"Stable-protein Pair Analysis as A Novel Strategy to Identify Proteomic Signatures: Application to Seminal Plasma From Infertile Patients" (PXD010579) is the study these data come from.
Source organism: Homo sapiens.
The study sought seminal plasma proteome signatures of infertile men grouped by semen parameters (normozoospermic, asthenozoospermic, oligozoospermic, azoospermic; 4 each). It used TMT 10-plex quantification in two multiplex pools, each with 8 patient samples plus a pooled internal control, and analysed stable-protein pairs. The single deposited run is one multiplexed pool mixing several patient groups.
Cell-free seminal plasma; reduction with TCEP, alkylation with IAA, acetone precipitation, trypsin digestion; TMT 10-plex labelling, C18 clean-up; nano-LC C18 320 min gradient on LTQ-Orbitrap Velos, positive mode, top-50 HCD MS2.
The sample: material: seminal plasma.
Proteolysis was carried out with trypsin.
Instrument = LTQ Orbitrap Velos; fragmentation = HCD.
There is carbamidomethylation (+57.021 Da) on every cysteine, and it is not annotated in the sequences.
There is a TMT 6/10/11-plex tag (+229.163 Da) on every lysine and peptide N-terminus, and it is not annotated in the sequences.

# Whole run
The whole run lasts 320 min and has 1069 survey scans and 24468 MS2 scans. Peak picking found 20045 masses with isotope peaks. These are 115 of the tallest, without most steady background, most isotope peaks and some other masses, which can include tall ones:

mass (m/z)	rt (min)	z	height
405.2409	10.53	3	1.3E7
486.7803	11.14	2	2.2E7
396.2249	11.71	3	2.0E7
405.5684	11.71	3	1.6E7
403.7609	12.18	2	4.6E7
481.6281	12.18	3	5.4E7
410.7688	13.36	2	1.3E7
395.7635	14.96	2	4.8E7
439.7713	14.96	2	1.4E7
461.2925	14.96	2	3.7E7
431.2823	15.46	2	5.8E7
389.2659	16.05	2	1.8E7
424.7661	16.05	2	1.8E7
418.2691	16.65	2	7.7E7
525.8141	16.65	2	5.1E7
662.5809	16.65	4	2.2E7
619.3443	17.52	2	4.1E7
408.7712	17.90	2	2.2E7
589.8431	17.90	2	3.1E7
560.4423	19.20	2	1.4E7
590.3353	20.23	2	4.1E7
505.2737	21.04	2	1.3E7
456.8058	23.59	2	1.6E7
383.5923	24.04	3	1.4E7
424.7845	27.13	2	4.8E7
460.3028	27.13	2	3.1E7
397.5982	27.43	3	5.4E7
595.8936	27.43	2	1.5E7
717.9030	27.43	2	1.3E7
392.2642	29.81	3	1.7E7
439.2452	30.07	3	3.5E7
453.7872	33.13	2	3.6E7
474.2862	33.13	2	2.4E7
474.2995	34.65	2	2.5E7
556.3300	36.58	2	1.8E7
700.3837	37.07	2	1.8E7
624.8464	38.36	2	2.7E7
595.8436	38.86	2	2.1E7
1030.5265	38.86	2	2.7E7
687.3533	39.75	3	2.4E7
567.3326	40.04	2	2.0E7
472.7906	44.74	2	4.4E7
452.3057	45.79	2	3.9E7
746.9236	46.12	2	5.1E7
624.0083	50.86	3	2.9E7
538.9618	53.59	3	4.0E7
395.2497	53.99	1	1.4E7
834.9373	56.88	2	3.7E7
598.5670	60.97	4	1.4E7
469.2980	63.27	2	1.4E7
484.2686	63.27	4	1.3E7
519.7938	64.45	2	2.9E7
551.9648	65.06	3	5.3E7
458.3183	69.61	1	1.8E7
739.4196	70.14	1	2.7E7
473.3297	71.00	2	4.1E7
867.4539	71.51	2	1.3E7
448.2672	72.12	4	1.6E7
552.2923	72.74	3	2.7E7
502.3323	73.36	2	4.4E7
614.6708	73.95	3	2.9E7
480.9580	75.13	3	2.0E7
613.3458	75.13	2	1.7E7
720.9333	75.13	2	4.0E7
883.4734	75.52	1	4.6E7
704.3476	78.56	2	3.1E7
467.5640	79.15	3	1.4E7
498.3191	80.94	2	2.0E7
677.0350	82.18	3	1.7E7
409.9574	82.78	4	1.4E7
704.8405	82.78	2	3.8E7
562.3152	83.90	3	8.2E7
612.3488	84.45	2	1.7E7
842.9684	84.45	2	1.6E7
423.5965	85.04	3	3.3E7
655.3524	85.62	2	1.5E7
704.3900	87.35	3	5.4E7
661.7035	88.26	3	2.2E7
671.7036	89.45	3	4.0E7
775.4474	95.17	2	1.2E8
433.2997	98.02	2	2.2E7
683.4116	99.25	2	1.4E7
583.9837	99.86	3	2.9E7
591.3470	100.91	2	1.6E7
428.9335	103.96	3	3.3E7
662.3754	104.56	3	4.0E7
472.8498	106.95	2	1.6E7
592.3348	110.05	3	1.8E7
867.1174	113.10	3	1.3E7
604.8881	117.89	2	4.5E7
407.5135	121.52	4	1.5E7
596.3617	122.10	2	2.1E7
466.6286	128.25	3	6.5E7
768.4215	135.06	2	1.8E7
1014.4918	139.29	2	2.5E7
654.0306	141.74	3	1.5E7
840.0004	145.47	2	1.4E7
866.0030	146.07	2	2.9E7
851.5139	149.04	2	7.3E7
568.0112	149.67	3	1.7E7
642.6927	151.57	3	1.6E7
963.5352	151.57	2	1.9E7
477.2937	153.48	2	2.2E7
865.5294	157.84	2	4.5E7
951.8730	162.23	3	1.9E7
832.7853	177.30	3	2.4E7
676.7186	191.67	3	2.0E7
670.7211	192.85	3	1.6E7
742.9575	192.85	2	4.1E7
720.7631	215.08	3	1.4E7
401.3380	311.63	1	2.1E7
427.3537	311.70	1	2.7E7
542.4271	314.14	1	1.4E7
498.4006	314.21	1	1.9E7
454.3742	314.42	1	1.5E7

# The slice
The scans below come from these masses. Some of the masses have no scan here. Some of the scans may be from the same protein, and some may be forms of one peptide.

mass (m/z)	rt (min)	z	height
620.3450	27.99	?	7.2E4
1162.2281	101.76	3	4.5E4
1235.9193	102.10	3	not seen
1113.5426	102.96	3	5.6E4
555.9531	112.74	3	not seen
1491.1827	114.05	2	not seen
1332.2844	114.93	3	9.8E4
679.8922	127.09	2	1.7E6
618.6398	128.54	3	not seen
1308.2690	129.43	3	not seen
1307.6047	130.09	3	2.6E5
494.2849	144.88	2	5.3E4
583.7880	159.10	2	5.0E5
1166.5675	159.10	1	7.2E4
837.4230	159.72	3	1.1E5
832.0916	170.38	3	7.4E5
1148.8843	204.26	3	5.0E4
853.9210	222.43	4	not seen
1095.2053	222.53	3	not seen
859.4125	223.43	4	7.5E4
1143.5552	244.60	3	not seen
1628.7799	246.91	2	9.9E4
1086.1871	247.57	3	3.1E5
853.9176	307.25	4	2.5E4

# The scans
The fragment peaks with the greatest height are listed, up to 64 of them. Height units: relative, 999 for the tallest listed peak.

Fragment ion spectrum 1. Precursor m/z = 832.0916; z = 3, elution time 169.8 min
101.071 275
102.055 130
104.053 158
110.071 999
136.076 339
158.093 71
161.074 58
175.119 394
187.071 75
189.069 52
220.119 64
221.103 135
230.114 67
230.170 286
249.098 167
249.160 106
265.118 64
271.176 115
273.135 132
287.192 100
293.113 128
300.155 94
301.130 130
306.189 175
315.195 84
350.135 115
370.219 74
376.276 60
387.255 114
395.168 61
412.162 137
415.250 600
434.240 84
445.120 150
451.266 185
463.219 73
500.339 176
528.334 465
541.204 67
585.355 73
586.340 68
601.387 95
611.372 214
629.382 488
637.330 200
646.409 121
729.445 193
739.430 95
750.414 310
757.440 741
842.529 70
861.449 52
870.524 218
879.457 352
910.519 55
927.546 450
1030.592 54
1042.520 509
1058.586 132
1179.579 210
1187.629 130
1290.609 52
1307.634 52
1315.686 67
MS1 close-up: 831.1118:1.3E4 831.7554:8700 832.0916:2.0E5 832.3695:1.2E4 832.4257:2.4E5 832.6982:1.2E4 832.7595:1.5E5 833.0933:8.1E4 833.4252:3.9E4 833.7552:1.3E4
Peak assignments: 175.119 = y(1) +R | 451.266 = y(3) +YI | 637.330 = y(5) +GE | 750.414 = y(6) +L | 879.457 = y(7) +E | 1042.520 = y(8) +Y | 1179.579 = y(9) +H | 1307.634 = y(10) +Q | 287.192 = b(1) +G | 415.250 = b(2) +Q | 528.334 = b(3) +L | 629.382 = b(4) +T | 757.440 = b(5) +Q | 870.524 = b(6) +L | 927.546 = b(7) +G | 1058.586 = b(8) +M | 1187.629 = b(9) +E | 1315.686 = b(10) +Q | 158.093 = y(1)-NH3 | 271.176 = y(2)-NH3 | 434.240 = y(3)-NH3 | 861.449 = y(7)-H2O | 1290.609 = y(10)-NH3 | 611.372 = b(4)-H2O | 739.430 = b(5)-H2O | 910.519 = b(7)-NH3 | 387.255 = a(2) | 500.339 = a(3) | 601.387 = a(4) | 729.445 = a(5) | 842.529 = a(6) | 1030.592 = a(8) | 161.074 = GM-CO internal | 187.071 = GE internal | 189.069 = GM internal | 230.114 = TQ internal | 265.118 = YE-CO internal | 273.135 = HY-CO internal | 293.113 = YE internal | 300.155 = ELG internal | 301.130 = HY internal | 350.135 = GEY internal | 395.168 = EQH internal | 463.219 = YELG internal | 101.071 = Imm-Q | 102.055 = Imm-E | 104.053 = Imm-M | 110.071 = Imm-H | 136.076 = Imm-Y | 230.170 = intact tag
Candidate: GQLTQLGMEQHYELGEYIR
Match confidence: confident

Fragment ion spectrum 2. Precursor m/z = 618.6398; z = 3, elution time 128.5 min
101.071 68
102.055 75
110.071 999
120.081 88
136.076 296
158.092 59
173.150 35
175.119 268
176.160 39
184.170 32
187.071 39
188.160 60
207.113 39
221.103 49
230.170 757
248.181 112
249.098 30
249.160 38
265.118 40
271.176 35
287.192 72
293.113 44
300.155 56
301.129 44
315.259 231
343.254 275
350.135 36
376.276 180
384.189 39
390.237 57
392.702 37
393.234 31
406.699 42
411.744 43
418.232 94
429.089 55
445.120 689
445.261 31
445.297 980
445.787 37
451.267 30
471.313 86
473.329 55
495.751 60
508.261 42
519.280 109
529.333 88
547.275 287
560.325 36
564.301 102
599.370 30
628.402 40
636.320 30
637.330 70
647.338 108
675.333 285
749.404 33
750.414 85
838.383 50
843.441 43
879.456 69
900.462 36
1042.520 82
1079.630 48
Compared with scan 1, this peptide measures about 640.36 Da lighter. Shared peaks include that scan's b(1), y(1), y(3), y(5), y(6), y(7) and y(8). Shifted by that mass: that scan's b(8) to 418.232 (b(2) here), b(9) to 547.275 (b(3) here), b(10) to 675.333 (b(4) here).
Peak assignments: 175.119 = y(1) +R | 451.267 = y(3) +YI | 637.330 = y(5) +GE | 750.414 = y(6) +L | 879.456 = y(7) +E | 1042.520 = y(8) +Y | 287.192 = b(1) +G | 418.232 = b(2) +M | 547.275 = b(3) +E | 675.333 = b(4) +Q | 406.699 = b(5)++ +H | 158.092 = y(1)-NH3 | 271.176 = y(2)-NH3 | 390.237 = a(2) | 519.280 = a(3) | 647.338 = a(4) | 300.155 = ELG internal | 350.135 = GEY internal | 101.071 = Imm-Q | 102.055 = Imm-E | 110.071 = Imm-H | 136.076 = Imm-Y | 230.170 = intact tag
Candidate: GMEQHYELGEYIR
Match confidence: confident

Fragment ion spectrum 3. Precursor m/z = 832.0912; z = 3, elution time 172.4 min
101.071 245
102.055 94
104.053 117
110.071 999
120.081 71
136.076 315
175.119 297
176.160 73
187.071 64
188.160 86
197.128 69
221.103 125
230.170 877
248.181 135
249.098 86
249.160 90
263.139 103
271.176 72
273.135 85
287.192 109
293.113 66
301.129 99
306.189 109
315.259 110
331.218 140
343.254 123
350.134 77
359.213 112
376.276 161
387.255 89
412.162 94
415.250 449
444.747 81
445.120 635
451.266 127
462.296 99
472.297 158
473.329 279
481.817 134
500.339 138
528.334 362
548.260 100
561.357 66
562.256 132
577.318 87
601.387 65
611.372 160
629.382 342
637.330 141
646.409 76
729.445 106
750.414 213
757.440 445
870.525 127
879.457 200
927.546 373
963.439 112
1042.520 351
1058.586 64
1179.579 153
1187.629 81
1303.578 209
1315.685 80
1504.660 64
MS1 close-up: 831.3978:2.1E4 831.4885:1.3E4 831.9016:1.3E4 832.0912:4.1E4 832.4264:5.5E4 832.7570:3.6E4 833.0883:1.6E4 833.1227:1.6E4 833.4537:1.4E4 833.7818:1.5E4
Same precursor as scan 1, but 3 min later. The peaks in common include that scan's b(10), y(1), y(3), y(5), y(6), y(7), y(8) and y(9).
Peak assignments: 175.119 = y(1) +R | 451.266 = y(3) +YI | 637.330 = y(5) +GE | 750.414 = y(6) +L | 879.457 = y(7) +E | 1042.520 = y(8) +Y | 1179.579 = y(9) +H | 287.192 = b(1) +G | 415.250 = b(2) +Q | 528.334 = b(3) +L | 629.382 = b(4) +T | 757.440 = b(5) +Q | 870.525 = b(6) +L | 927.546 = b(7) +G | 1058.586 = b(8) +M | 1187.629 = b(9) +E | 1315.685 = b(10) +Q | 271.176 = y(2)-NH3 | 611.372 = b(4)-H2O | 387.255 = a(2) | 500.339 = a(3) | 601.387 = a(4) | 729.445 = a(5) | 187.071 = GE internal | 273.135 = HY-CO internal | 293.113 = YE internal | 301.129 = HY internal | 350.134 = GEY internal | 101.071 = Imm-Q | 102.055 = Imm-E | 104.053 = Imm-M | 110.071 = Imm-H | 136.076 = Imm-Y | 230.170 = intact tag
Candidate: GQLTQLGMEQHYELGEYIR
Match confidence: confident

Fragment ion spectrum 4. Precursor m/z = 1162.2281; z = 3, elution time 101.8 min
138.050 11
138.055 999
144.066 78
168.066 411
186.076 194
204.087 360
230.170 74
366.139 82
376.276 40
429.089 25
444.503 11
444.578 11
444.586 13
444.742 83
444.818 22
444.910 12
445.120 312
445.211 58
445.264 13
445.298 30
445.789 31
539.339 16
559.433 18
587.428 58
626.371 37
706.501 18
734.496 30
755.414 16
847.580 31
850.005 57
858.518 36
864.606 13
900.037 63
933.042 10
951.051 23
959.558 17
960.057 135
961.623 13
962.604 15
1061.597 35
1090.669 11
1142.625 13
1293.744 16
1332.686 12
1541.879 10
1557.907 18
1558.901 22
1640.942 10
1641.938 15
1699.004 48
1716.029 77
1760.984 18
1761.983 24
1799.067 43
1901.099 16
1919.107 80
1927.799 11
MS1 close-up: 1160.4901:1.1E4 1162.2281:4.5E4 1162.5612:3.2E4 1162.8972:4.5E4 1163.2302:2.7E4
Peak assignments: 376.276 = y(1) +K | 539.339 = y(2) +Y | 626.371 = y(3) +S | 755.414 = y(4) +E | 587.428 = b(1) +K | 734.496 = b(2) +F | 847.580 = b(3) +L | 961.623 = b(4) +N | 1090.669 = b(5) +E | 559.433 = a(1) | 706.501 = a(2) | 138.055 = oxonium HexNAc fragment | 144.066 = oxonium HexNAc fragment | 168.066 = oxonium HexNAc-2H2O | 186.076 = oxonium HexNAc-H2O | 204.087 = oxonium HexNAc | 366.139 = oxonium HexHexNAc | 858.518 = Y0++ | 960.057 = Y1++ | 1061.597 = Y2++ | 1142.625 = Y3++ | 1716.029 = Y0 | 1919.107 = Y1 | 230.170 = intact tag
Candidate: KFLNESYK with an N-glycan of about 1769 Da, composition not settled
Match confidence: probable

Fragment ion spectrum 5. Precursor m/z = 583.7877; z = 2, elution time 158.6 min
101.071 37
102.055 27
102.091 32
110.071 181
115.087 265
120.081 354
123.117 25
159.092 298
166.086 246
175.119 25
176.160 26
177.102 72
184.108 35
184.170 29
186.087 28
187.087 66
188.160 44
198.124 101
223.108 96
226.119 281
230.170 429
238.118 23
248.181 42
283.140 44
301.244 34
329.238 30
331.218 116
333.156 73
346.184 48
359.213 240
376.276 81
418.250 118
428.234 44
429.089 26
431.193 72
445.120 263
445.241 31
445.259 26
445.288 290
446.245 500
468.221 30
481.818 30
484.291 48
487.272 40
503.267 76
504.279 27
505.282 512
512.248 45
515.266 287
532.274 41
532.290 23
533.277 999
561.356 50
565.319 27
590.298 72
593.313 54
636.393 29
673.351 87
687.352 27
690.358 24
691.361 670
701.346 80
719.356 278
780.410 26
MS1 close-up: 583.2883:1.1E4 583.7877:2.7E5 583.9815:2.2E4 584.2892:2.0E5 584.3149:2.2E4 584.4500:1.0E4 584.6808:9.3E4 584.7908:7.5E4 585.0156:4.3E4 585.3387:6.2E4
Peak assignments: 166.086 = y(1) +F | 223.108 = y(2) +G | 359.213 = b(1) +E | 446.245 = b(2) +S | 533.277 = b(3) +S | 719.356 = b(4) +W | 333.156 = y(3)-H2O | 431.193 = y(4)-NH3 | 428.234 = b(2)-H2O | 515.266 = b(3)-H2O | 701.346 = b(4)-H2O | 331.218 = a(1) | 418.250 = a(2) | 505.282 = a(3) | 691.361 = a(4) | 186.087 = QG internal | 198.124 = PQ-CO internal | 226.119 = PQ internal | 283.140 = PQG internal | 101.071 = Imm-Q | 102.055 = Imm-E | 120.081 = Imm-F | 159.092 = Imm-W | 230.170 = intact tag
Candidate: ESSWPQGF
Match confidence: confident

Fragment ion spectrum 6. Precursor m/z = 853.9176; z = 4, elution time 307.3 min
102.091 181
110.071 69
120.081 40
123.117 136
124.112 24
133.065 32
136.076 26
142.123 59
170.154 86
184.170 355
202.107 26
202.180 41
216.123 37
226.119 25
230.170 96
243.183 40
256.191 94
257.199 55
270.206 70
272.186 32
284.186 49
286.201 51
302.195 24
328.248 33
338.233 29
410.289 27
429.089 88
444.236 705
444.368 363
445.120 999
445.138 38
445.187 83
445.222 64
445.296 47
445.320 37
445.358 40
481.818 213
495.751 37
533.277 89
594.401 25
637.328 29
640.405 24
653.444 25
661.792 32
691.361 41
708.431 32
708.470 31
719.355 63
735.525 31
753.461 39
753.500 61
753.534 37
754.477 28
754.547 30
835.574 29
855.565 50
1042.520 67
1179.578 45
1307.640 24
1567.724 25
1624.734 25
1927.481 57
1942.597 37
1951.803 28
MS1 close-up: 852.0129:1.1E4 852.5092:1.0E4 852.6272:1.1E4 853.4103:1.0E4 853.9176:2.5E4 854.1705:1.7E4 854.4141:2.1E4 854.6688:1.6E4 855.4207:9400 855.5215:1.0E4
Compared with scan 1, the neutral mass is about 918.39 Da heavier. Recurring here: scan 1's y(5), y(8), y(9) and y(10).
Peak assignments: 637.328 = y(5) | 1042.520 = y(8) +YEL | 1179.578 = y(9) +H | 1307.640 = y(10) +Q | 1567.724 = y(12) +ME | 1624.734 = y(13) +G | 533.277 = b(3) +ESS | 719.355 = b(4) +W | 691.361 = a(4) | 110.071 = Imm-H | 120.081 = Imm-F | 136.076 = Imm-Y | 230.170 = intact tag
Candidate: ESSWPQGFGQLTQLGMEQHYELGEYIR
Match confidence: probable

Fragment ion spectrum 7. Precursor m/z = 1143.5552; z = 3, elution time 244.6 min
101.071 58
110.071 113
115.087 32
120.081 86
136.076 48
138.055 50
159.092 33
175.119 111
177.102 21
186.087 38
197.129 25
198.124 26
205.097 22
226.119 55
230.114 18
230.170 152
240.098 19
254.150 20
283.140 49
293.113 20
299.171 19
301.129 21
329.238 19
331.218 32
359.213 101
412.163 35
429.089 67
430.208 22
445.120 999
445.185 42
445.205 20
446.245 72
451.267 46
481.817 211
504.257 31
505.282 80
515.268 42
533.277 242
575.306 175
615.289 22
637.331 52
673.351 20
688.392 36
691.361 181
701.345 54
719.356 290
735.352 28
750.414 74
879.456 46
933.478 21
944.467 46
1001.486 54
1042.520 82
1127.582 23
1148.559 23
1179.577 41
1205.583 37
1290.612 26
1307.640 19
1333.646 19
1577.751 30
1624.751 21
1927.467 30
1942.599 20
Against scan 6, the neutral mass is about 16.00 Da heavier. Recurring here: that scan's b(3), b(4), y(5), y(8), y(9) and y(10).
Peak assignments: 175.119 = y(1) +R | 451.267 = y(3) +YI | 637.331 = y(5) +GE | 750.414 = y(6) +L | 879.456 = y(7) +E | 1042.520 = y(8) +Y | 1179.577 = y(9) +H | 1307.640 = y(10) +Q | 359.213 = b(1) +E | 446.245 = b(2) +S | 533.277 = b(3) +S | 719.356 = b(4) +W | 944.467 = b(6) +PQ | 1001.486 = b(7) +G | 1148.559 = b(8) +F | 1205.583 = b(9) +G | 1333.646 = b(10) +Q | 1290.612 = y(10)-NH3 | 515.268 = b(3)-H2O | 701.345 = b(4)-H2O | 331.218 = a(1) | 505.282 = a(3) | 691.361 = a(4) | 177.102 = GF-CO internal | 186.087 = QG internal | 198.124 = PQ-CO internal | 205.097 = GF internal | 226.119 = PQ internal | 230.114 = TQ internal | 283.140 = PQG internal | 293.113 = YE internal | 299.171 = GQL internal | 301.129 = HY internal | 430.208 = PQGF internal | 615.289 = PQGFGQ internal | 101.071 = Imm-Q | 110.071 = Imm-H | 120.081 = Imm-F | 136.076 = Imm-Y | 159.092 = Imm-W | 230.170 = intact tag
Candidate: ESSWPQGFGQLTQLGM[+15.9949]EQHYELGEYIR
Match confidence: confident

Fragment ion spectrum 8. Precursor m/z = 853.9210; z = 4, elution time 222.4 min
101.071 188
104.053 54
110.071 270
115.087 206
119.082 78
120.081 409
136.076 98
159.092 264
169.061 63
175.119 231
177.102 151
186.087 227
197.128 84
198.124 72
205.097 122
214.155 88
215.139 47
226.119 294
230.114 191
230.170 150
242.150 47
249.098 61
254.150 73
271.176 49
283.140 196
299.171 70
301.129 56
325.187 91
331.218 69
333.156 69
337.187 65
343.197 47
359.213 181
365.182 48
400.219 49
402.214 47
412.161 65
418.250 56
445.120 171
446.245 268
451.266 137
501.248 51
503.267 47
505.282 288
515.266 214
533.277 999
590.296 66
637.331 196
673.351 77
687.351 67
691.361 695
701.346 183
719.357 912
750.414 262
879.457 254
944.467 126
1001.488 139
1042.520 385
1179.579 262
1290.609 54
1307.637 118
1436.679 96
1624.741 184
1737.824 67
Same precursor as scan 6, but 85 min earlier. Recurring here: that scan's b(3), b(4), y(5), y(8), y(9), y(10) and y(13).
Peak assignments: 175.119 = y(1) +R | 451.266 = y(3) +YI | 637.331 = y(5) +GE | 750.414 = y(6) +L | 879.457 = y(7) +E | 1042.520 = y(8) +Y | 1179.579 = y(9) +H | 590.296 = y(9)++ | 1307.637 = y(10) +Q | 1436.679 = y(11) +E | 1624.741 = y(13) +GM | 1737.824 = y(14) +L | 359.213 = b(1) +E | 446.245 = b(2) +S | 533.277 = b(3) +S | 719.357 = b(4) +W | 944.467 = b(6) +PQ | 1001.488 = b(7) +G | 271.176 = y(2)-NH3 | 1290.609 = y(10)-NH3 | 515.266 = b(3)-H2O | 701.346 = b(4)-H2O | 331.218 = a(1) | 418.250 = a(2) | 505.282 = a(3) | 691.361 = a(4) | 177.102 = GF-CO internal | 186.087 = QG internal | 197.128 = LT-H2O internal | 198.124 = PQ-CO internal | 205.097 = GF internal | 214.155 = QL-CO internal | 215.139 = LT internal | 226.119 = PQ internal | 230.114 = TQ internal | 242.150 = QL internal | 283.140 = PQG internal | 299.171 = GQL internal | 301.129 = HY internal | 325.187 = QLT-H2O internal | 333.156 = QGF internal | 343.197 = QLT internal | 400.219 = GQLT internal | 101.071 = Imm-Q | 104.053 = Imm-M | 110.071 = Imm-H | 120.081 = Imm-F | 136.076 = Imm-Y | 159.092 = Imm-W | 230.170 = intact tag
Candidate: ESSWPQGFGQLTQLGMEQHYELGEYIR
Match confidence: confident

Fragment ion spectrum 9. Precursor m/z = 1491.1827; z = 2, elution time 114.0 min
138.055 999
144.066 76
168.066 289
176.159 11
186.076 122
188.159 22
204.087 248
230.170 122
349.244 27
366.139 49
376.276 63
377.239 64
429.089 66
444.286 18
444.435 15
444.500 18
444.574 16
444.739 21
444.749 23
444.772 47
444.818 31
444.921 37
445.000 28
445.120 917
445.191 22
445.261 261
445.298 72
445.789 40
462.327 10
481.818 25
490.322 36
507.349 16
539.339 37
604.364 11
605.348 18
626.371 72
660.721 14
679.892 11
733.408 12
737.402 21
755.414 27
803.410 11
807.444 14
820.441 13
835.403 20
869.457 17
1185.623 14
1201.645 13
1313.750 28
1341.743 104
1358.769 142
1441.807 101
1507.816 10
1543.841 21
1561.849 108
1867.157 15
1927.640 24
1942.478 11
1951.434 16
Peak assignments: 376.276 = y(1) +K | 539.339 = y(2) +Y | 626.371 = y(3) +S | 755.414 = y(4) +E | 869.457 = y(5) +N | 377.239 = b(1) +F | 490.322 = b(2) +L | 604.364 = b(3) +N | 733.408 = b(4) +E | 820.441 = b(5) +S | 737.402 = y(4)-H2O | 803.410 = b(5)-NH3 | 349.244 = a(1) | 462.327 = a(2) | 138.055 = oxonium HexNAc fragment | 144.066 = oxonium HexNAc fragment | 168.066 = oxonium HexNAc-2H2O | 186.076 = oxonium HexNAc-H2O | 204.087 = oxonium HexNAc | 366.139 = oxonium HexHexNAc | 679.892 = Y0++ | 1358.769 = Y0 | 1561.849 = Y1 | 230.170 = intact tag
Candidate: FLN[+1622.5816]ESYK
Match confidence: probable

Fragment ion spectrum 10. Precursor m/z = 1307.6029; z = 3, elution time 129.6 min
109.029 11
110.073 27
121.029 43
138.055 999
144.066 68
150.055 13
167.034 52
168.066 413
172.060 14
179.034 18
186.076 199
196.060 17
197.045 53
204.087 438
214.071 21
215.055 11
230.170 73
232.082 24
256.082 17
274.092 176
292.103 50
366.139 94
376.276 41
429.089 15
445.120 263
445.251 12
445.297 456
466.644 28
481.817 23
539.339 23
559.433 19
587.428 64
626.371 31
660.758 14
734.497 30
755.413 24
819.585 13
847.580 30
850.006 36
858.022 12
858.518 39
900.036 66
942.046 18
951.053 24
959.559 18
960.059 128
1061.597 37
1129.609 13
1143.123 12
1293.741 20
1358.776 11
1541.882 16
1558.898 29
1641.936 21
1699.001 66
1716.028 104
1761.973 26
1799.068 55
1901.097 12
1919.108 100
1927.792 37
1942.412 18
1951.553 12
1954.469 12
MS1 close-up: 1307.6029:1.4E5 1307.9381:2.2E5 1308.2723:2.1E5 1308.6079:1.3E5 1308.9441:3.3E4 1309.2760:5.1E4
Peak assignments: 376.276 = y(1) +K | 539.339 = y(2) +Y | 626.371 = y(3) +S | 755.413 = y(4) +E | 1129.609 = y(7) +FLN | 587.428 = b(1) +K | 734.497 = b(2) +F | 847.580 = b(3) +L | 559.433 = a(1) | 819.585 = a(3) | 138.055 = oxonium HexNAc fragment | 144.066 = oxonium HexNAc fragment | 168.066 = oxonium HexNAc-2H2O | 186.076 = oxonium HexNAc-H2O | 204.087 = oxonium HexNAc | 274.092 = oxonium NeuAc-H2O | 292.103 = oxonium NeuAc | 366.139 = oxonium HexHexNAc | 858.518 = Y0++ | 960.059 = Y1++ | 1061.597 = Y2++ | 1716.028 = Y0 | 1919.108 = Y1 | 230.170 = intact tag
Candidate: KFLN[+2204.7724]ESYK
Match confidence: probable

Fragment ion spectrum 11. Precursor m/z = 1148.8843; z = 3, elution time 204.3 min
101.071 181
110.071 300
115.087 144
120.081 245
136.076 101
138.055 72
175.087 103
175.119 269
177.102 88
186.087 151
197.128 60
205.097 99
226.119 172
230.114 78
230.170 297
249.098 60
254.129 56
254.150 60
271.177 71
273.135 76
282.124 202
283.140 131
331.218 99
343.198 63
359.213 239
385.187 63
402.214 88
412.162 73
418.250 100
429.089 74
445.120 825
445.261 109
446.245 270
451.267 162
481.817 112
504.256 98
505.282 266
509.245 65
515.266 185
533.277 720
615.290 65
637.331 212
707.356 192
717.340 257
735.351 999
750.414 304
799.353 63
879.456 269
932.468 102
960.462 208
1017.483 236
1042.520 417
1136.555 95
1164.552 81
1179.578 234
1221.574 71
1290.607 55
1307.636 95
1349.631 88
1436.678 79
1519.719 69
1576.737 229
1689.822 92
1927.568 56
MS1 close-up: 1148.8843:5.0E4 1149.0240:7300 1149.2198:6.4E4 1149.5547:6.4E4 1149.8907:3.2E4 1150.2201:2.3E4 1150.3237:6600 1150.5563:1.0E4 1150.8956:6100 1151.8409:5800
Relative to scan 7, this peptide measures about 15.99 Da heavier. Shared peaks include that scan's y(1), y(3), y(5), y(6), y(7), y(8), y(9) and y(10). Moved by the same mass: scan 7's b(4) to 735.351, b(6) to 960.462, b(7) to 1017.483, b(8) to 1164.552, b(9) to 1221.574.
Peak assignments: 175.119 = y(1) +R | 451.267 = y(3) +YI | 637.331 = y(5) +GE | 750.414 = y(6) +L | 879.456 = y(7) +E | 1042.520 = y(8) +Y | 1179.578 = y(9) +H | 1307.636 = y(10) +Q | 1436.678 = y(11) +E | 359.213 = b(1) +E | 446.245 = b(2) +S | 533.277 = b(3) +S | 735.351 = b(4) +W[+15.9949] | 960.462 = b(6) +PQ | 1017.483 = b(7) +G | 1164.552 = b(8) +F | 1221.574 = b(9) +G | 1349.631 = b(10) +Q | 271.177 = y(2)-NH3 | 1290.607 = y(10)-NH3 | 1519.719 = y(12)-CH4SO | 1576.737 = y(13)-CH4SO | 1689.822 = y(14)-CH4SO | 515.266 = b(3)-H2O | 717.340 = b(4)-H2O | 331.218 = a(1) | 418.250 = a(2) | 505.282 = a(3) | 707.356 = a(4) | 932.468 = a(6) | 1136.555 = a(8) | 177.102 = GF-CO internal | 186.087 = QG internal | 205.097 = GF internal | 226.119 = PQ internal | 230.114 = TQ internal | 283.140 = PQG internal | 343.198 = QLT internal | 615.290 = PQGFGQ internal | 101.071 = Imm-Q | 110.071 = Imm-H | 120.081 = Imm-F | 136.076 = Imm-Y | 230.170 = intact tag
Candidate: ESSW[+15.9949]PQGFGQLTQLGM[+15.9949]EQHYELGEYIR
Match confidence: probable

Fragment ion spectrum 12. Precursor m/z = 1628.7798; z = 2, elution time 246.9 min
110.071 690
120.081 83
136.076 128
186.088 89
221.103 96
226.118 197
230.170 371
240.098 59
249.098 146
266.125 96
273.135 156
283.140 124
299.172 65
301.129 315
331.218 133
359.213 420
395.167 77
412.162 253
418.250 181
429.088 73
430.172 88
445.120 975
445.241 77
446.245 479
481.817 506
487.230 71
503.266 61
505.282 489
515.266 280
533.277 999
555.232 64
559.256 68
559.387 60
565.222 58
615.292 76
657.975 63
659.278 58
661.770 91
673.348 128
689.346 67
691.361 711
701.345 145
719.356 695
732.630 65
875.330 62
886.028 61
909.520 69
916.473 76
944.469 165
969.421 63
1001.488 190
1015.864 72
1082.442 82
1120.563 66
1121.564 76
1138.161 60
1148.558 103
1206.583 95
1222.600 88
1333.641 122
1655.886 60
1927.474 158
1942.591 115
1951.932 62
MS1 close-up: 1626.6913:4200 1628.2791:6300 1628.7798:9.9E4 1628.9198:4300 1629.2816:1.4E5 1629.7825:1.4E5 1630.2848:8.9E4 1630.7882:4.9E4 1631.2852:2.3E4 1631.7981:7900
Relative to scan 8, this peptide measures about 156.11 Da lighter. The peaks in common include scan 8's b(1), b(2), b(3), b(4), b(6) and b(7).
Peak assignments: 359.213 = b(1) +E | 446.245 = b(2) +S | 533.277 = b(3) +S | 719.356 = b(4) +W | 944.469 = b(6) +PQ | 1001.488 = b(7) +G | 1148.558 = b(8) +F | 1333.641 = b(10) +GQ | 515.266 = b(3)-H2O | 701.345 = b(4)-H2O | 331.218 = a(1) | 418.250 = a(2) | 505.282 = a(3) | 691.361 = a(4) | 916.473 = a(6) | 1120.563 = a(8) | 186.088 = QG internal | 226.118 = PQ internal | 266.125 = QH internal | 273.135 = HY-CO internal | 283.140 = PQG internal | 299.172 = GQL internal | 301.129 = HY internal | 395.167 = EQH internal | 412.162 = HYE-H2O internal | 430.172 = HYE internal | 487.230 = PQGFG internal | 615.292 = PQGFGQ internal | 110.071 = Imm-H | 120.081 = Imm-F | 136.076 = Imm-Y | 230.170 = intact tag | 1121.564 = a(8) M+1
Candidate: ESSWPQGFGQLTQLGMEQHYELGEYI
Match confidence: probable

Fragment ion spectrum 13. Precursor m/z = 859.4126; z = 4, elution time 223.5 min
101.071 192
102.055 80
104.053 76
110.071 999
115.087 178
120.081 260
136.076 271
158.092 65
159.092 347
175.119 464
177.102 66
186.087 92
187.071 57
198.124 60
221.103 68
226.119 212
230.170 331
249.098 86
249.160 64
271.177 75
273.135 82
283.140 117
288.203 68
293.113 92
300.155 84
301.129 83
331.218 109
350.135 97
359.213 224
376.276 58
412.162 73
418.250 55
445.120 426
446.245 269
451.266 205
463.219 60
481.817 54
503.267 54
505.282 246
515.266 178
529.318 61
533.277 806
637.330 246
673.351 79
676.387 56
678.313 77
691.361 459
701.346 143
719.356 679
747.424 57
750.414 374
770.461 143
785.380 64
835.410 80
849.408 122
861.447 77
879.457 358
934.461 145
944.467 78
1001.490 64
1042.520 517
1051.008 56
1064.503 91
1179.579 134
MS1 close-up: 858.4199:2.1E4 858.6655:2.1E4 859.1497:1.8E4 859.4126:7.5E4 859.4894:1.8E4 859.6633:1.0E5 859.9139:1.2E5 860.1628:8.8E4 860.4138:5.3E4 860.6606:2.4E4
Relative to scan 8, this peptide measures about 21.97 Da heavier. Shared peaks include that scan's b(7), y(1), y(3), y(5), y(6), y(7), y(8) and y(9).
Peak assignments: 175.119 = y(1) +R | 288.203 = y(2) +I | 451.266 = y(3) +Y | 637.330 = y(5) +GE | 750.414 = y(6) +L | 879.457 = y(7) +E | 1042.520 = y(8) +Y | 1179.579 = y(9) +H | 359.213 = b(1) +E | 446.245 = b(2) +S | 533.277 = b(3) +S | 719.356 = b(4) +W | 944.467 = b(6) +PQ | 1001.490 = b(7) +G | 158.092 = y(1)-NH3 | 271.177 = y(2)-NH3 | 861.447 = y(7)-H2O | 515.266 = b(3)-H2O | 331.218 = a(1) | 418.250 = a(2) | 505.282 = a(3) | 691.361 = a(4) | 186.087 = QG internal | 187.071 = GE internal | 198.124 = PQ-CO internal | 226.119 = PQ internal | 273.135 = HY-CO internal | 283.140 = PQG internal | 293.113 = YE internal | 300.155 = ELG internal | 301.129 = HY internal | 350.135 = GEY internal | 463.219 = YELG internal | 101.071 = Imm-Q | 102.055 = Imm-E | 104.053 = Imm-M | 110.071 = Imm-H | 120.081 = Imm-F | 136.076 = Imm-Y | 159.092 = Imm-W | 230.170 = intact tag
Candidate: ESSWPQGFGQLTQLGMEQHYELGEYIR, carrying a sodium ion in place of a proton (+21.982 Da) at an undetermined site
Match confidence: probable

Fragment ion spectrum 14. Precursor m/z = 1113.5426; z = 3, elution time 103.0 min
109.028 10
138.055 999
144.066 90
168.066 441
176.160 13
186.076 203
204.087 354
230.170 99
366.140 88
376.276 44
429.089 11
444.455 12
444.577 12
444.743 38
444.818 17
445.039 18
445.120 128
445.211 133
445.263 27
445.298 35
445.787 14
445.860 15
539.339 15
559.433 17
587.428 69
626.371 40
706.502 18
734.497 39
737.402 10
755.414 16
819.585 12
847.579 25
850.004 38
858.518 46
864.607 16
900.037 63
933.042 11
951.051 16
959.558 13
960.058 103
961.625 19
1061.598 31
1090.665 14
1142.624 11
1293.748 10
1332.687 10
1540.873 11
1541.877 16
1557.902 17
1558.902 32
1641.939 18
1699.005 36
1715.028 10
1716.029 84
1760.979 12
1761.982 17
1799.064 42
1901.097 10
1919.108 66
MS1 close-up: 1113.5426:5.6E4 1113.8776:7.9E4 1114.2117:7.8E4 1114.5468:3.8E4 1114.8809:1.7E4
Peak assignments: 376.276 = y(1) +K | 539.339 = y(2) +Y | 626.371 = y(3) +S | 755.414 = y(4) +E | 587.428 = b(1) +K | 734.497 = b(2) +F | 847.579 = b(3) +L | 961.625 = b(4) +N | 1090.665 = b(5) +E | 737.402 = y(4)-H2O | 559.433 = a(1) | 706.502 = a(2) | 819.585 = a(3) | 138.055 = oxonium HexNAc fragment | 144.066 = oxonium HexNAc fragment | 168.066 = oxonium HexNAc-2H2O | 186.076 = oxonium HexNAc-H2O | 204.087 = oxonium HexNAc | 366.140 = oxonium HexHexNAc | 858.518 = Y0++ | 960.058 = Y1++ | 1061.598 = Y2++ | 1142.624 = Y3++ | 1716.029 = Y0 | 1919.108 = Y1 | 230.170 = intact tag
Candidate: KFLN[+1622.5816]ESYK
Match confidence: probable

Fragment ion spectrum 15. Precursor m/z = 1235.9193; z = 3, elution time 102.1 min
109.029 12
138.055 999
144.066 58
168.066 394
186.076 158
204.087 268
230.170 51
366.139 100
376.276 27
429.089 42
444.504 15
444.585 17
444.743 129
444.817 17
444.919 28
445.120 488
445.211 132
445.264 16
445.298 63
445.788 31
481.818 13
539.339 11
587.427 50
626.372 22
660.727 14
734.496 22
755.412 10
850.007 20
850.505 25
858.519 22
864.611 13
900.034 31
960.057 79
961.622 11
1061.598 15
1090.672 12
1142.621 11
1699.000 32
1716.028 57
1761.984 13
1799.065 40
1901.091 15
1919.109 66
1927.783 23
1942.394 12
Peak assignments: 376.276 = y(1) +K | 539.339 = y(2) +Y | 626.372 = y(3) +S | 755.412 = y(4) +E | 587.427 = b(1) +K | 734.496 = b(2) +F | 961.622 = b(4) +LN | 1090.672 = b(5) +E | 138.055 = oxonium HexNAc fragment | 144.066 = oxonium HexNAc fragment | 168.066 = oxonium HexNAc-2H2O | 186.076 = oxonium HexNAc-H2O | 204.087 = oxonium HexNAc | 366.139 = oxonium HexHexNAc | 858.519 = Y0++ | 960.057 = Y1++ | 1061.598 = Y2++ | 1142.621 = Y3++ | 1716.028 = Y0 | 1919.109 = Y1 | 230.170 = intact tag
Candidate: KFLN[+1987.7138]ESYK via the M+2 peak
Match confidence: probable

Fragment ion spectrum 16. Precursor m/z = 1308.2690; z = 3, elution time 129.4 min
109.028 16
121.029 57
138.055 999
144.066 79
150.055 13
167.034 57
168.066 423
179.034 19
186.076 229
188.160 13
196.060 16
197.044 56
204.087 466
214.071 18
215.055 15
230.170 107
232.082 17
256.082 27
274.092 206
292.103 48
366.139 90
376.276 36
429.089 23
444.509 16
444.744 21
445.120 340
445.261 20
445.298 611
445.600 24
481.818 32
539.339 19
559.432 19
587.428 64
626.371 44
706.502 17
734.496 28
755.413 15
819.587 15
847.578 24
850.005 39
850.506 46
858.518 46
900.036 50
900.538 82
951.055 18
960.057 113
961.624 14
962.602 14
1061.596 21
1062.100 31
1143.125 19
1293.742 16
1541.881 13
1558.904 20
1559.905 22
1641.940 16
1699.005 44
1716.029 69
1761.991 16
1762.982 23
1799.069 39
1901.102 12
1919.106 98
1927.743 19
Peak assignments: 376.276 = y(1) +K | 539.339 = y(2) +Y | 626.371 = y(3) +S | 755.413 = y(4) +E | 587.428 = b(1) +K | 734.496 = b(2) +F | 847.578 = b(3) +L | 961.624 = b(4) +N | 559.432 = a(1) | 706.502 = a(2) | 819.587 = a(3) | 138.055 = oxonium HexNAc fragment | 144.066 = oxonium HexNAc fragment | 168.066 = oxonium HexNAc-2H2O | 186.076 = oxonium HexNAc-H2O | 204.087 = oxonium HexNAc | 274.092 = oxonium NeuAc-H2O | 292.103 = oxonium NeuAc | 366.139 = oxonium HexHexNAc | 858.518 = Y0++ | 960.057 = Y1++ | 1061.596 = Y2++ | 1716.029 = Y0 | 1919.106 = Y1 | 230.170 = intact tag | 1062.100 = Y2++ M+1
Candidate: KFLN[+2204.7724]ESYK via the M+2 peak
Match confidence: probable

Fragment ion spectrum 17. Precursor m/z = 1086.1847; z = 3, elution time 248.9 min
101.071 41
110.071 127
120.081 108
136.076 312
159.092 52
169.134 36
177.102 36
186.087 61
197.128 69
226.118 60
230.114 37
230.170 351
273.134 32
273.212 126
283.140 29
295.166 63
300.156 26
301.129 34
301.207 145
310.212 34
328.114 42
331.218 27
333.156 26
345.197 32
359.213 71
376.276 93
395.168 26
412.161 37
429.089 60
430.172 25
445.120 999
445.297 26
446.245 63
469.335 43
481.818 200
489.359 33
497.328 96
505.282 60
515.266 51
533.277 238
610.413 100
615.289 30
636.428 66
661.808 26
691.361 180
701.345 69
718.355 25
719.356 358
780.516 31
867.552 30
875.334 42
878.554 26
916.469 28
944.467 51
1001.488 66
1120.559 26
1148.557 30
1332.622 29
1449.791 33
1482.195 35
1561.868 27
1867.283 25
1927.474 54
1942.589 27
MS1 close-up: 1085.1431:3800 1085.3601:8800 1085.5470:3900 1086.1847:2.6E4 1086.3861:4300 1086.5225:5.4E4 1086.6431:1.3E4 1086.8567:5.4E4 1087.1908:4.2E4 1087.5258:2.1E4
Same neutral mass as scan 12, in a different charge state, but 2 min later. Recurring here: scan 12's b(1), b(2), b(3), b(4), b(6), b(7) and b(8).
Peak assignments: 295.166 = y(2) +YI | 359.213 = b(1) +E | 446.245 = b(2) +S | 533.277 = b(3) +S | 719.356 = b(4) +W | 944.467 = b(6) +PQ | 1001.488 = b(7) +G | 1148.557 = b(8) +F | 515.266 = b(3)-H2O | 701.345 = b(4)-H2O | 331.218 = a(1) | 505.282 = a(3) | 691.361 = a(4) | 916.469 = a(6) | 1120.559 = a(8) | 283.140 = PQG internal | 300.156 = ELG internal | 333.156 = QGF internal | 395.168 = EQH internal | 412.161 = HYE-H2O internal | 430.172 = HYE internal | 615.289 = PQGFGQ internal | 101.071 = Imm-Q | 110.071 = Imm-H | 120.081 = Imm-F | 136.076 = Imm-Y | 159.092 = Imm-W | 230.170 = intact tag
Candidate: ESSWPQGFGQLTQLGMEQHYELGEYI
Match confidence: probable

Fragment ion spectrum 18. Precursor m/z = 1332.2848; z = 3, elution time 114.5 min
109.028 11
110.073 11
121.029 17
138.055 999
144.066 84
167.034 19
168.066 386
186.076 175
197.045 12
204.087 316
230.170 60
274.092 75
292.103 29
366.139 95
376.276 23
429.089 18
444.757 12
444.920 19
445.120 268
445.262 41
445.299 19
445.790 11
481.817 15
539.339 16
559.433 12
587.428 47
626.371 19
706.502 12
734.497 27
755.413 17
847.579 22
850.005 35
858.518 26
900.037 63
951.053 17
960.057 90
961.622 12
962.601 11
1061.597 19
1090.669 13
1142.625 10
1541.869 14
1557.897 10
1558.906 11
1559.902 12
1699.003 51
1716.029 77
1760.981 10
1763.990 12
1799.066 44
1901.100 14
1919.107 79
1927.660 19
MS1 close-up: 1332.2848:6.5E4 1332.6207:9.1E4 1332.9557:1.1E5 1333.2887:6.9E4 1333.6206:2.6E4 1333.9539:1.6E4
Peak assignments: 376.276 = y(1) +K | 539.339 = y(2) +Y | 626.371 = y(3) +S | 755.413 = y(4) +E | 587.428 = b(1) +K | 734.497 = b(2) +F | 847.579 = b(3) +L | 961.622 = b(4) +N | 1090.669 = b(5) +E | 559.433 = a(1) | 706.502 = a(2) | 138.055 = oxonium HexNAc fragment | 144.066 = oxonium HexNAc fragment | 168.066 = oxonium HexNAc-2H2O | 186.076 = oxonium HexNAc-H2O | 204.087 = oxonium HexNAc | 274.092 = oxonium NeuAc-H2O | 292.103 = oxonium NeuAc | 366.139 = oxonium HexHexNAc | 858.518 = Y0++ | 960.057 = Y1++ | 1061.597 = Y2++ | 1142.625 = Y3++ | 1716.029 = Y0 | 1919.107 = Y1 | 230.170 = intact tag
Candidate: KFLN[+2278.8092]ESYK
Match confidence: probable

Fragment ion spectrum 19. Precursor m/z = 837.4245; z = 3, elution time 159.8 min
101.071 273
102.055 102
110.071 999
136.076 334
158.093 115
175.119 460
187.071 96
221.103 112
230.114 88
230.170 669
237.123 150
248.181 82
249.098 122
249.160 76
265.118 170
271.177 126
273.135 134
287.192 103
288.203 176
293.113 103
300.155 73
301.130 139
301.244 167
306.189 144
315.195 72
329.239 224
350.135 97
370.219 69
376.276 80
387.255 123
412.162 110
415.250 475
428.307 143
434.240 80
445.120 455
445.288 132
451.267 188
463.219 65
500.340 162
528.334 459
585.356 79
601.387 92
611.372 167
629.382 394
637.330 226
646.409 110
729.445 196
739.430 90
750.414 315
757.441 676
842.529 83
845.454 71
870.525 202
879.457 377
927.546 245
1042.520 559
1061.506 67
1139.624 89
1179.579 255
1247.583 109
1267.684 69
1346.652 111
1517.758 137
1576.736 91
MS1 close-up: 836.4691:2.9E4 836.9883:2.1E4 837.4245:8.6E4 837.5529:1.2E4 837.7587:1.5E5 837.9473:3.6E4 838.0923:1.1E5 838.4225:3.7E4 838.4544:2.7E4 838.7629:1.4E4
Compared with scan 1, this peptide measures about 16.00 Da heavier. The peaks in common include that scan's b(7), y(1), y(3), y(5), y(6), y(7), y(8) and y(9).
Peak assignments: 175.119 = y(1) +R | 288.203 = y(2) +I | 451.267 = y(3) +Y | 637.330 = y(5) +GE | 750.414 = y(6) +L | 879.457 = y(7) +E | 1042.520 = y(8) +Y | 1179.579 = y(9) +H | 287.192 = b(1) +G | 415.250 = b(2) +Q | 528.334 = b(3) +L | 629.382 = b(4) +T | 757.441 = b(5) +Q | 870.525 = b(6) +L | 927.546 = b(7) +G | 158.093 = y(1)-NH3 | 271.177 = y(2)-NH3 | 434.240 = y(3)-NH3 | 1576.736 = y(13)-CH4SO | 611.372 = b(4)-H2O | 739.430 = b(5)-H2O | 1139.624 = b(9)-CH4SO | 1267.684 = b(10)-CH4SO | 387.255 = a(2) | 500.340 = a(3) | 601.387 = a(4) | 729.445 = a(5) | 842.529 = a(6) | 187.071 = GE internal | 230.114 = TQ internal | 265.118 = YE-CO internal | 273.135 = HY-CO internal | 293.113 = YE internal | 300.155 = ELG internal | 301.130 = HY internal | 350.135 = GEY internal | 463.219 = YELG internal | 101.071 = Imm-Q | 102.055 = Imm-E | 110.071 = Imm-H | 136.076 = Imm-Y | 230.170 = intact tag
Candidate: GQLTQLGM[+15.9949]EQHYELGEYIR
Match confidence: confident

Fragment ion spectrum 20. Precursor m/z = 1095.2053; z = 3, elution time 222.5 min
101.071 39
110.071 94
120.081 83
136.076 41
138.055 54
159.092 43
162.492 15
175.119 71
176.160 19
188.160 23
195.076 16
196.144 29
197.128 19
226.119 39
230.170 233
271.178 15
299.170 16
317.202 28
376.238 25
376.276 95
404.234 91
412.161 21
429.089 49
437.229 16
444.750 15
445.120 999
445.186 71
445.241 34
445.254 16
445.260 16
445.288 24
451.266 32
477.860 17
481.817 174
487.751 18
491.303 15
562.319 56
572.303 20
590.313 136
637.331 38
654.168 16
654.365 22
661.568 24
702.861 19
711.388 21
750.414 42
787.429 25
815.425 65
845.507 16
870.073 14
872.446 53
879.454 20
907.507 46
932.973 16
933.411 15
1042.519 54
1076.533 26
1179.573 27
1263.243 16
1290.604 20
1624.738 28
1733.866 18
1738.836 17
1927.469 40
Compared with scan 6, the neutral mass is about 129.05 Da lighter. Shared peaks include that scan's y(5), y(8), y(9) and y(13). Shifted by that mass: that scan's b(3) to 404.234 (b(2) here), b(4) to 590.313 (b(3) here).
Peak assignments: 175.119 = y(1) +R | 451.266 = y(3) +YI | 637.331 = y(5) +GE | 750.414 = y(6) +L | 879.454 = y(7) +E | 1042.519 = y(8) +Y | 1179.573 = y(9) +H | 1624.738 = y(13) | 317.202 = b(1) +S | 404.234 = b(2) +S | 590.313 = b(3) +W | 815.425 = b(5) +PQ | 872.446 = b(6) +G | 1076.533 = b(8) +FG | 271.178 = y(2)-NH3 | 1290.604 = y(10)-NH3 | 572.303 = b(3)-H2O | 376.238 = a(2) | 562.319 = a(3) | 787.429 = a(5) | 299.170 = GQL internal | 101.071 = Imm-Q | 110.071 = Imm-H | 120.081 = Imm-F | 136.076 = Imm-Y | 159.092 = Imm-W | 230.170 = intact tag
Candidate: SSWPQGFGQLTQLGMEQHYELGEYIR
Match confidence: confident

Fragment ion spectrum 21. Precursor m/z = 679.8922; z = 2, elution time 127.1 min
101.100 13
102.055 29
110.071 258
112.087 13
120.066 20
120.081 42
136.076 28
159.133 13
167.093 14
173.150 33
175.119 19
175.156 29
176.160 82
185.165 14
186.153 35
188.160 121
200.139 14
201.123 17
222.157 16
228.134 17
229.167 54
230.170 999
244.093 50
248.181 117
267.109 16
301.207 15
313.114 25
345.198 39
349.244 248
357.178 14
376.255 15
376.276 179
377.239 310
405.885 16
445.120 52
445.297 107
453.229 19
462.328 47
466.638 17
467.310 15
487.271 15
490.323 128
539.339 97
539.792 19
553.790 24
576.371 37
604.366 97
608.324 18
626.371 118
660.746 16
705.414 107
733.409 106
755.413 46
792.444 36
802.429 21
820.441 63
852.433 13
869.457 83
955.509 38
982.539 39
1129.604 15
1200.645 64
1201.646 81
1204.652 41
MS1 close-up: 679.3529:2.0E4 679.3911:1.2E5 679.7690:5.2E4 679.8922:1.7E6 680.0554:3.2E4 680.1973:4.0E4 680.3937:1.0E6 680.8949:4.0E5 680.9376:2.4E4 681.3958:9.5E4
Peak assignments: 376.276 = y(1) +K | 539.339 = y(2) +Y | 626.371 = y(3) +S | 755.413 = y(4) +E | 869.457 = y(5) +N | 982.539 = y(6) +L | 377.239 = b(1) +F | 490.323 = b(2) +L | 604.366 = b(3) +N | 733.409 = b(4) +E | 820.441 = b(5) +S | 852.433 = y(5)-NH3 | 802.429 = b(5)-H2O | 349.244 = a(1) | 462.328 = a(2) | 576.371 = a(3) | 705.414 = a(4) | 792.444 = a(5) | 357.178 = LNE internal | 102.055 = Imm-E | 120.081 = Imm-F | 136.076 = Imm-Y | 230.170 = intact tag
Candidate: FLNESYK
Match confidence: confident

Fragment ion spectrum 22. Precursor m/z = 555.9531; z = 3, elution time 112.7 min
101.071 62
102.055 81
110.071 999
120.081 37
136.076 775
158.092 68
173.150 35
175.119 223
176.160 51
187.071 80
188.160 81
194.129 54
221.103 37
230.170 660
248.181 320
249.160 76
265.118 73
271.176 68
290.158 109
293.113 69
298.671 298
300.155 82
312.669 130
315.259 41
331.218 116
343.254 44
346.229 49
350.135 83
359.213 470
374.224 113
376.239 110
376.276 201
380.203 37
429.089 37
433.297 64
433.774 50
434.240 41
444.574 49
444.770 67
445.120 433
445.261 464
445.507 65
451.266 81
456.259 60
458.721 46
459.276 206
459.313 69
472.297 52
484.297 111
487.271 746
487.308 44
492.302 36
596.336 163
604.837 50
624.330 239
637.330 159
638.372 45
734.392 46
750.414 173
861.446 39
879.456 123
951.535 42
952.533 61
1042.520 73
Against scan 2, this peptide measures about 188.06 Da lighter. Shared peaks include scan 2's y(1), y(3), y(5), y(6), y(7) and y(8). Shifted by that mass, divided by the ion's charge: that scan's b(3) to 359.213 (b(1) here), b(4) to 487.271 (b(2) here), b(5)++ to 312.669 (b(3)++ here).
Peak assignments: 175.119 = y(1) +R | 451.266 = y(3) +YI | 637.330 = y(5) +GE | 750.414 = y(6) +L | 879.456 = y(7) +E | 1042.520 = y(8) +Y | 359.213 = b(1) +E | 487.271 = b(2) +Q | 624.330 = b(3) +H | 312.669 = b(3)++ | 458.721 = b(5)++ +YE | 158.092 = y(1)-NH3 | 271.176 = y(2)-NH3 | 434.240 = y(3)-NH3 | 861.446 = y(7)-H2O | 331.218 = a(1) | 459.276 = a(2) | 596.336 = a(3) | 187.071 = GE internal | 265.118 = YE-CO internal | 293.113 = YE internal | 300.155 = ELG internal | 350.135 = GEY internal | 101.071 = Imm-Q | 102.055 = Imm-E | 110.071 = Imm-H | 136.076 = Imm-Y | 230.170 = intact tag
Candidate: EQHYELGEYIR
Match confidence: confident

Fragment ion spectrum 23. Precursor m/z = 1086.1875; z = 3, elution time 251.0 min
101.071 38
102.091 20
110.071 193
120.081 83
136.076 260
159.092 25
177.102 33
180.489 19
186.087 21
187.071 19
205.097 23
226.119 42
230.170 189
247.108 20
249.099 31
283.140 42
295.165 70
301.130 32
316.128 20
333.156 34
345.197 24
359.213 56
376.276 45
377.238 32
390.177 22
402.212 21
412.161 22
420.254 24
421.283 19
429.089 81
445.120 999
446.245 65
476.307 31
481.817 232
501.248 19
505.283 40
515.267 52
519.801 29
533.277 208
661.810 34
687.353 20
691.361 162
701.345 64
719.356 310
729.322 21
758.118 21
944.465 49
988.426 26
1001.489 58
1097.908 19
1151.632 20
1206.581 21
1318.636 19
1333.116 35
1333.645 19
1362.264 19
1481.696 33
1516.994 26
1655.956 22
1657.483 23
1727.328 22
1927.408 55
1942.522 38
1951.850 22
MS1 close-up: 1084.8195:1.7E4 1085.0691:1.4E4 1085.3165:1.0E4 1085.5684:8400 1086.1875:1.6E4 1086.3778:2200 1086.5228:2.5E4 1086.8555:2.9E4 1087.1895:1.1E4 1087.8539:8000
Same neutral mass as scan 12, at another charge, but 4 min later. Recurring here: that scan's b(1), b(2), b(3), b(4), b(6), b(7) and b(10).
Peak assignments: 295.165 = y(2) +YI | 359.213 = b(1) +E | 446.245 = b(2) +S | 533.277 = b(3) +S | 719.356 = b(4) +W | 944.465 = b(6) +PQ | 1001.489 = b(7) +G | 1333.645 = b(10) +FGQ | 1481.696 = b(24)++ | 515.267 = b(3)-H2O | 701.345 = b(4)-H2O | 505.283 = a(3) | 691.361 = a(4) | 283.140 = PQG internal | 333.156 = QGF internal | 390.177 = QGFG internal | 101.071 = Imm-Q | 110.071 = Imm-H | 120.081 = Imm-F | 136.076 = Imm-Y | 159.092 = Imm-W | 230.170 = intact tag
Candidate: ESSWPQGFGQLTQLGMEQHYELGEYI
Match confidence: probable

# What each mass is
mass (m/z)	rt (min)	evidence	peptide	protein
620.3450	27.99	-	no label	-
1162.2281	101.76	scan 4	KFLNESYK with an N-glycan of about 1769 Da, composition not settled	ACP3
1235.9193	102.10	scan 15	KFLN[+1987.7138]ESYK via the M+2 peak	ACP3
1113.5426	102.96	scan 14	KFLN[+1622.5816]ESYK	ACP3
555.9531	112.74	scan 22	EQHYELGEYIR	ACP3
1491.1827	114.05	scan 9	FLN[+1622.5816]ESYK	ACP3
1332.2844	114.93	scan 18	KFLN[+2278.8092]ESYK	ACP3
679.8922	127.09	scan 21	FLNESYK	ACP3
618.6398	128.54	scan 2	GMEQHYELGEYIR	ACP3
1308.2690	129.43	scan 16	KFLN[+2204.7724]ESYK via the M+2 peak	ACP3
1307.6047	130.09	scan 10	KFLN[+2204.7724]ESYK	ACP3
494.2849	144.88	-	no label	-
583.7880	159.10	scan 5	ESSWPQGF	ACP3
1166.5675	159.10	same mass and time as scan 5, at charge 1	ESSWPQGF	ACP3
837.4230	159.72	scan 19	GQLTQLGM[+15.9949]EQHYELGEYIR	ACP3
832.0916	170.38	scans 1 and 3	GQLTQLGMEQHYELGEYIR	ACP3
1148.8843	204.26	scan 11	ESSW[+15.9949]PQGFGQLTQLGM[+15.9949]EQHYELGEYIR	ACP3
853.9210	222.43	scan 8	ESSWPQGFGQLTQLGMEQHYELGEYIR	ACP3
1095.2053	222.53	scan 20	SSWPQGFGQLTQLGMEQHYELGEYIR	ACP3
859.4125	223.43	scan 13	ESSWPQGFGQLTQLGMEQHYELGEYIR, carrying a sodium ion in place of a proton (+21.982 Da) at an undetermined site	ACP3
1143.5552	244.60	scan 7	ESSWPQGFGQLTQLGM[+15.9949]EQHYELGEYIR	ACP3
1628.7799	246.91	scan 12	ESSWPQGFGQLTQLGMEQHYELGEYI	ACP3
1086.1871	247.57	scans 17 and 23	ESSWPQGFGQLTQLGMEQHYELGEYI	ACP3
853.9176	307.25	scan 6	ESSWPQGFGQLTQLGMEQHYELGEYIR	ACP3

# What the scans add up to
- Scans 1, 2, 3, 4, 5, 6, 7, 8, 9, 10, 11, 12, 13, 14, 15, 16, 17, 18, 19, 20, 21, 22 and 23: 9 peptides of Prostatic acid phosphatase (ACP3, P15309). These scans cover residues 60-86 and 91-98 of its 386 residues.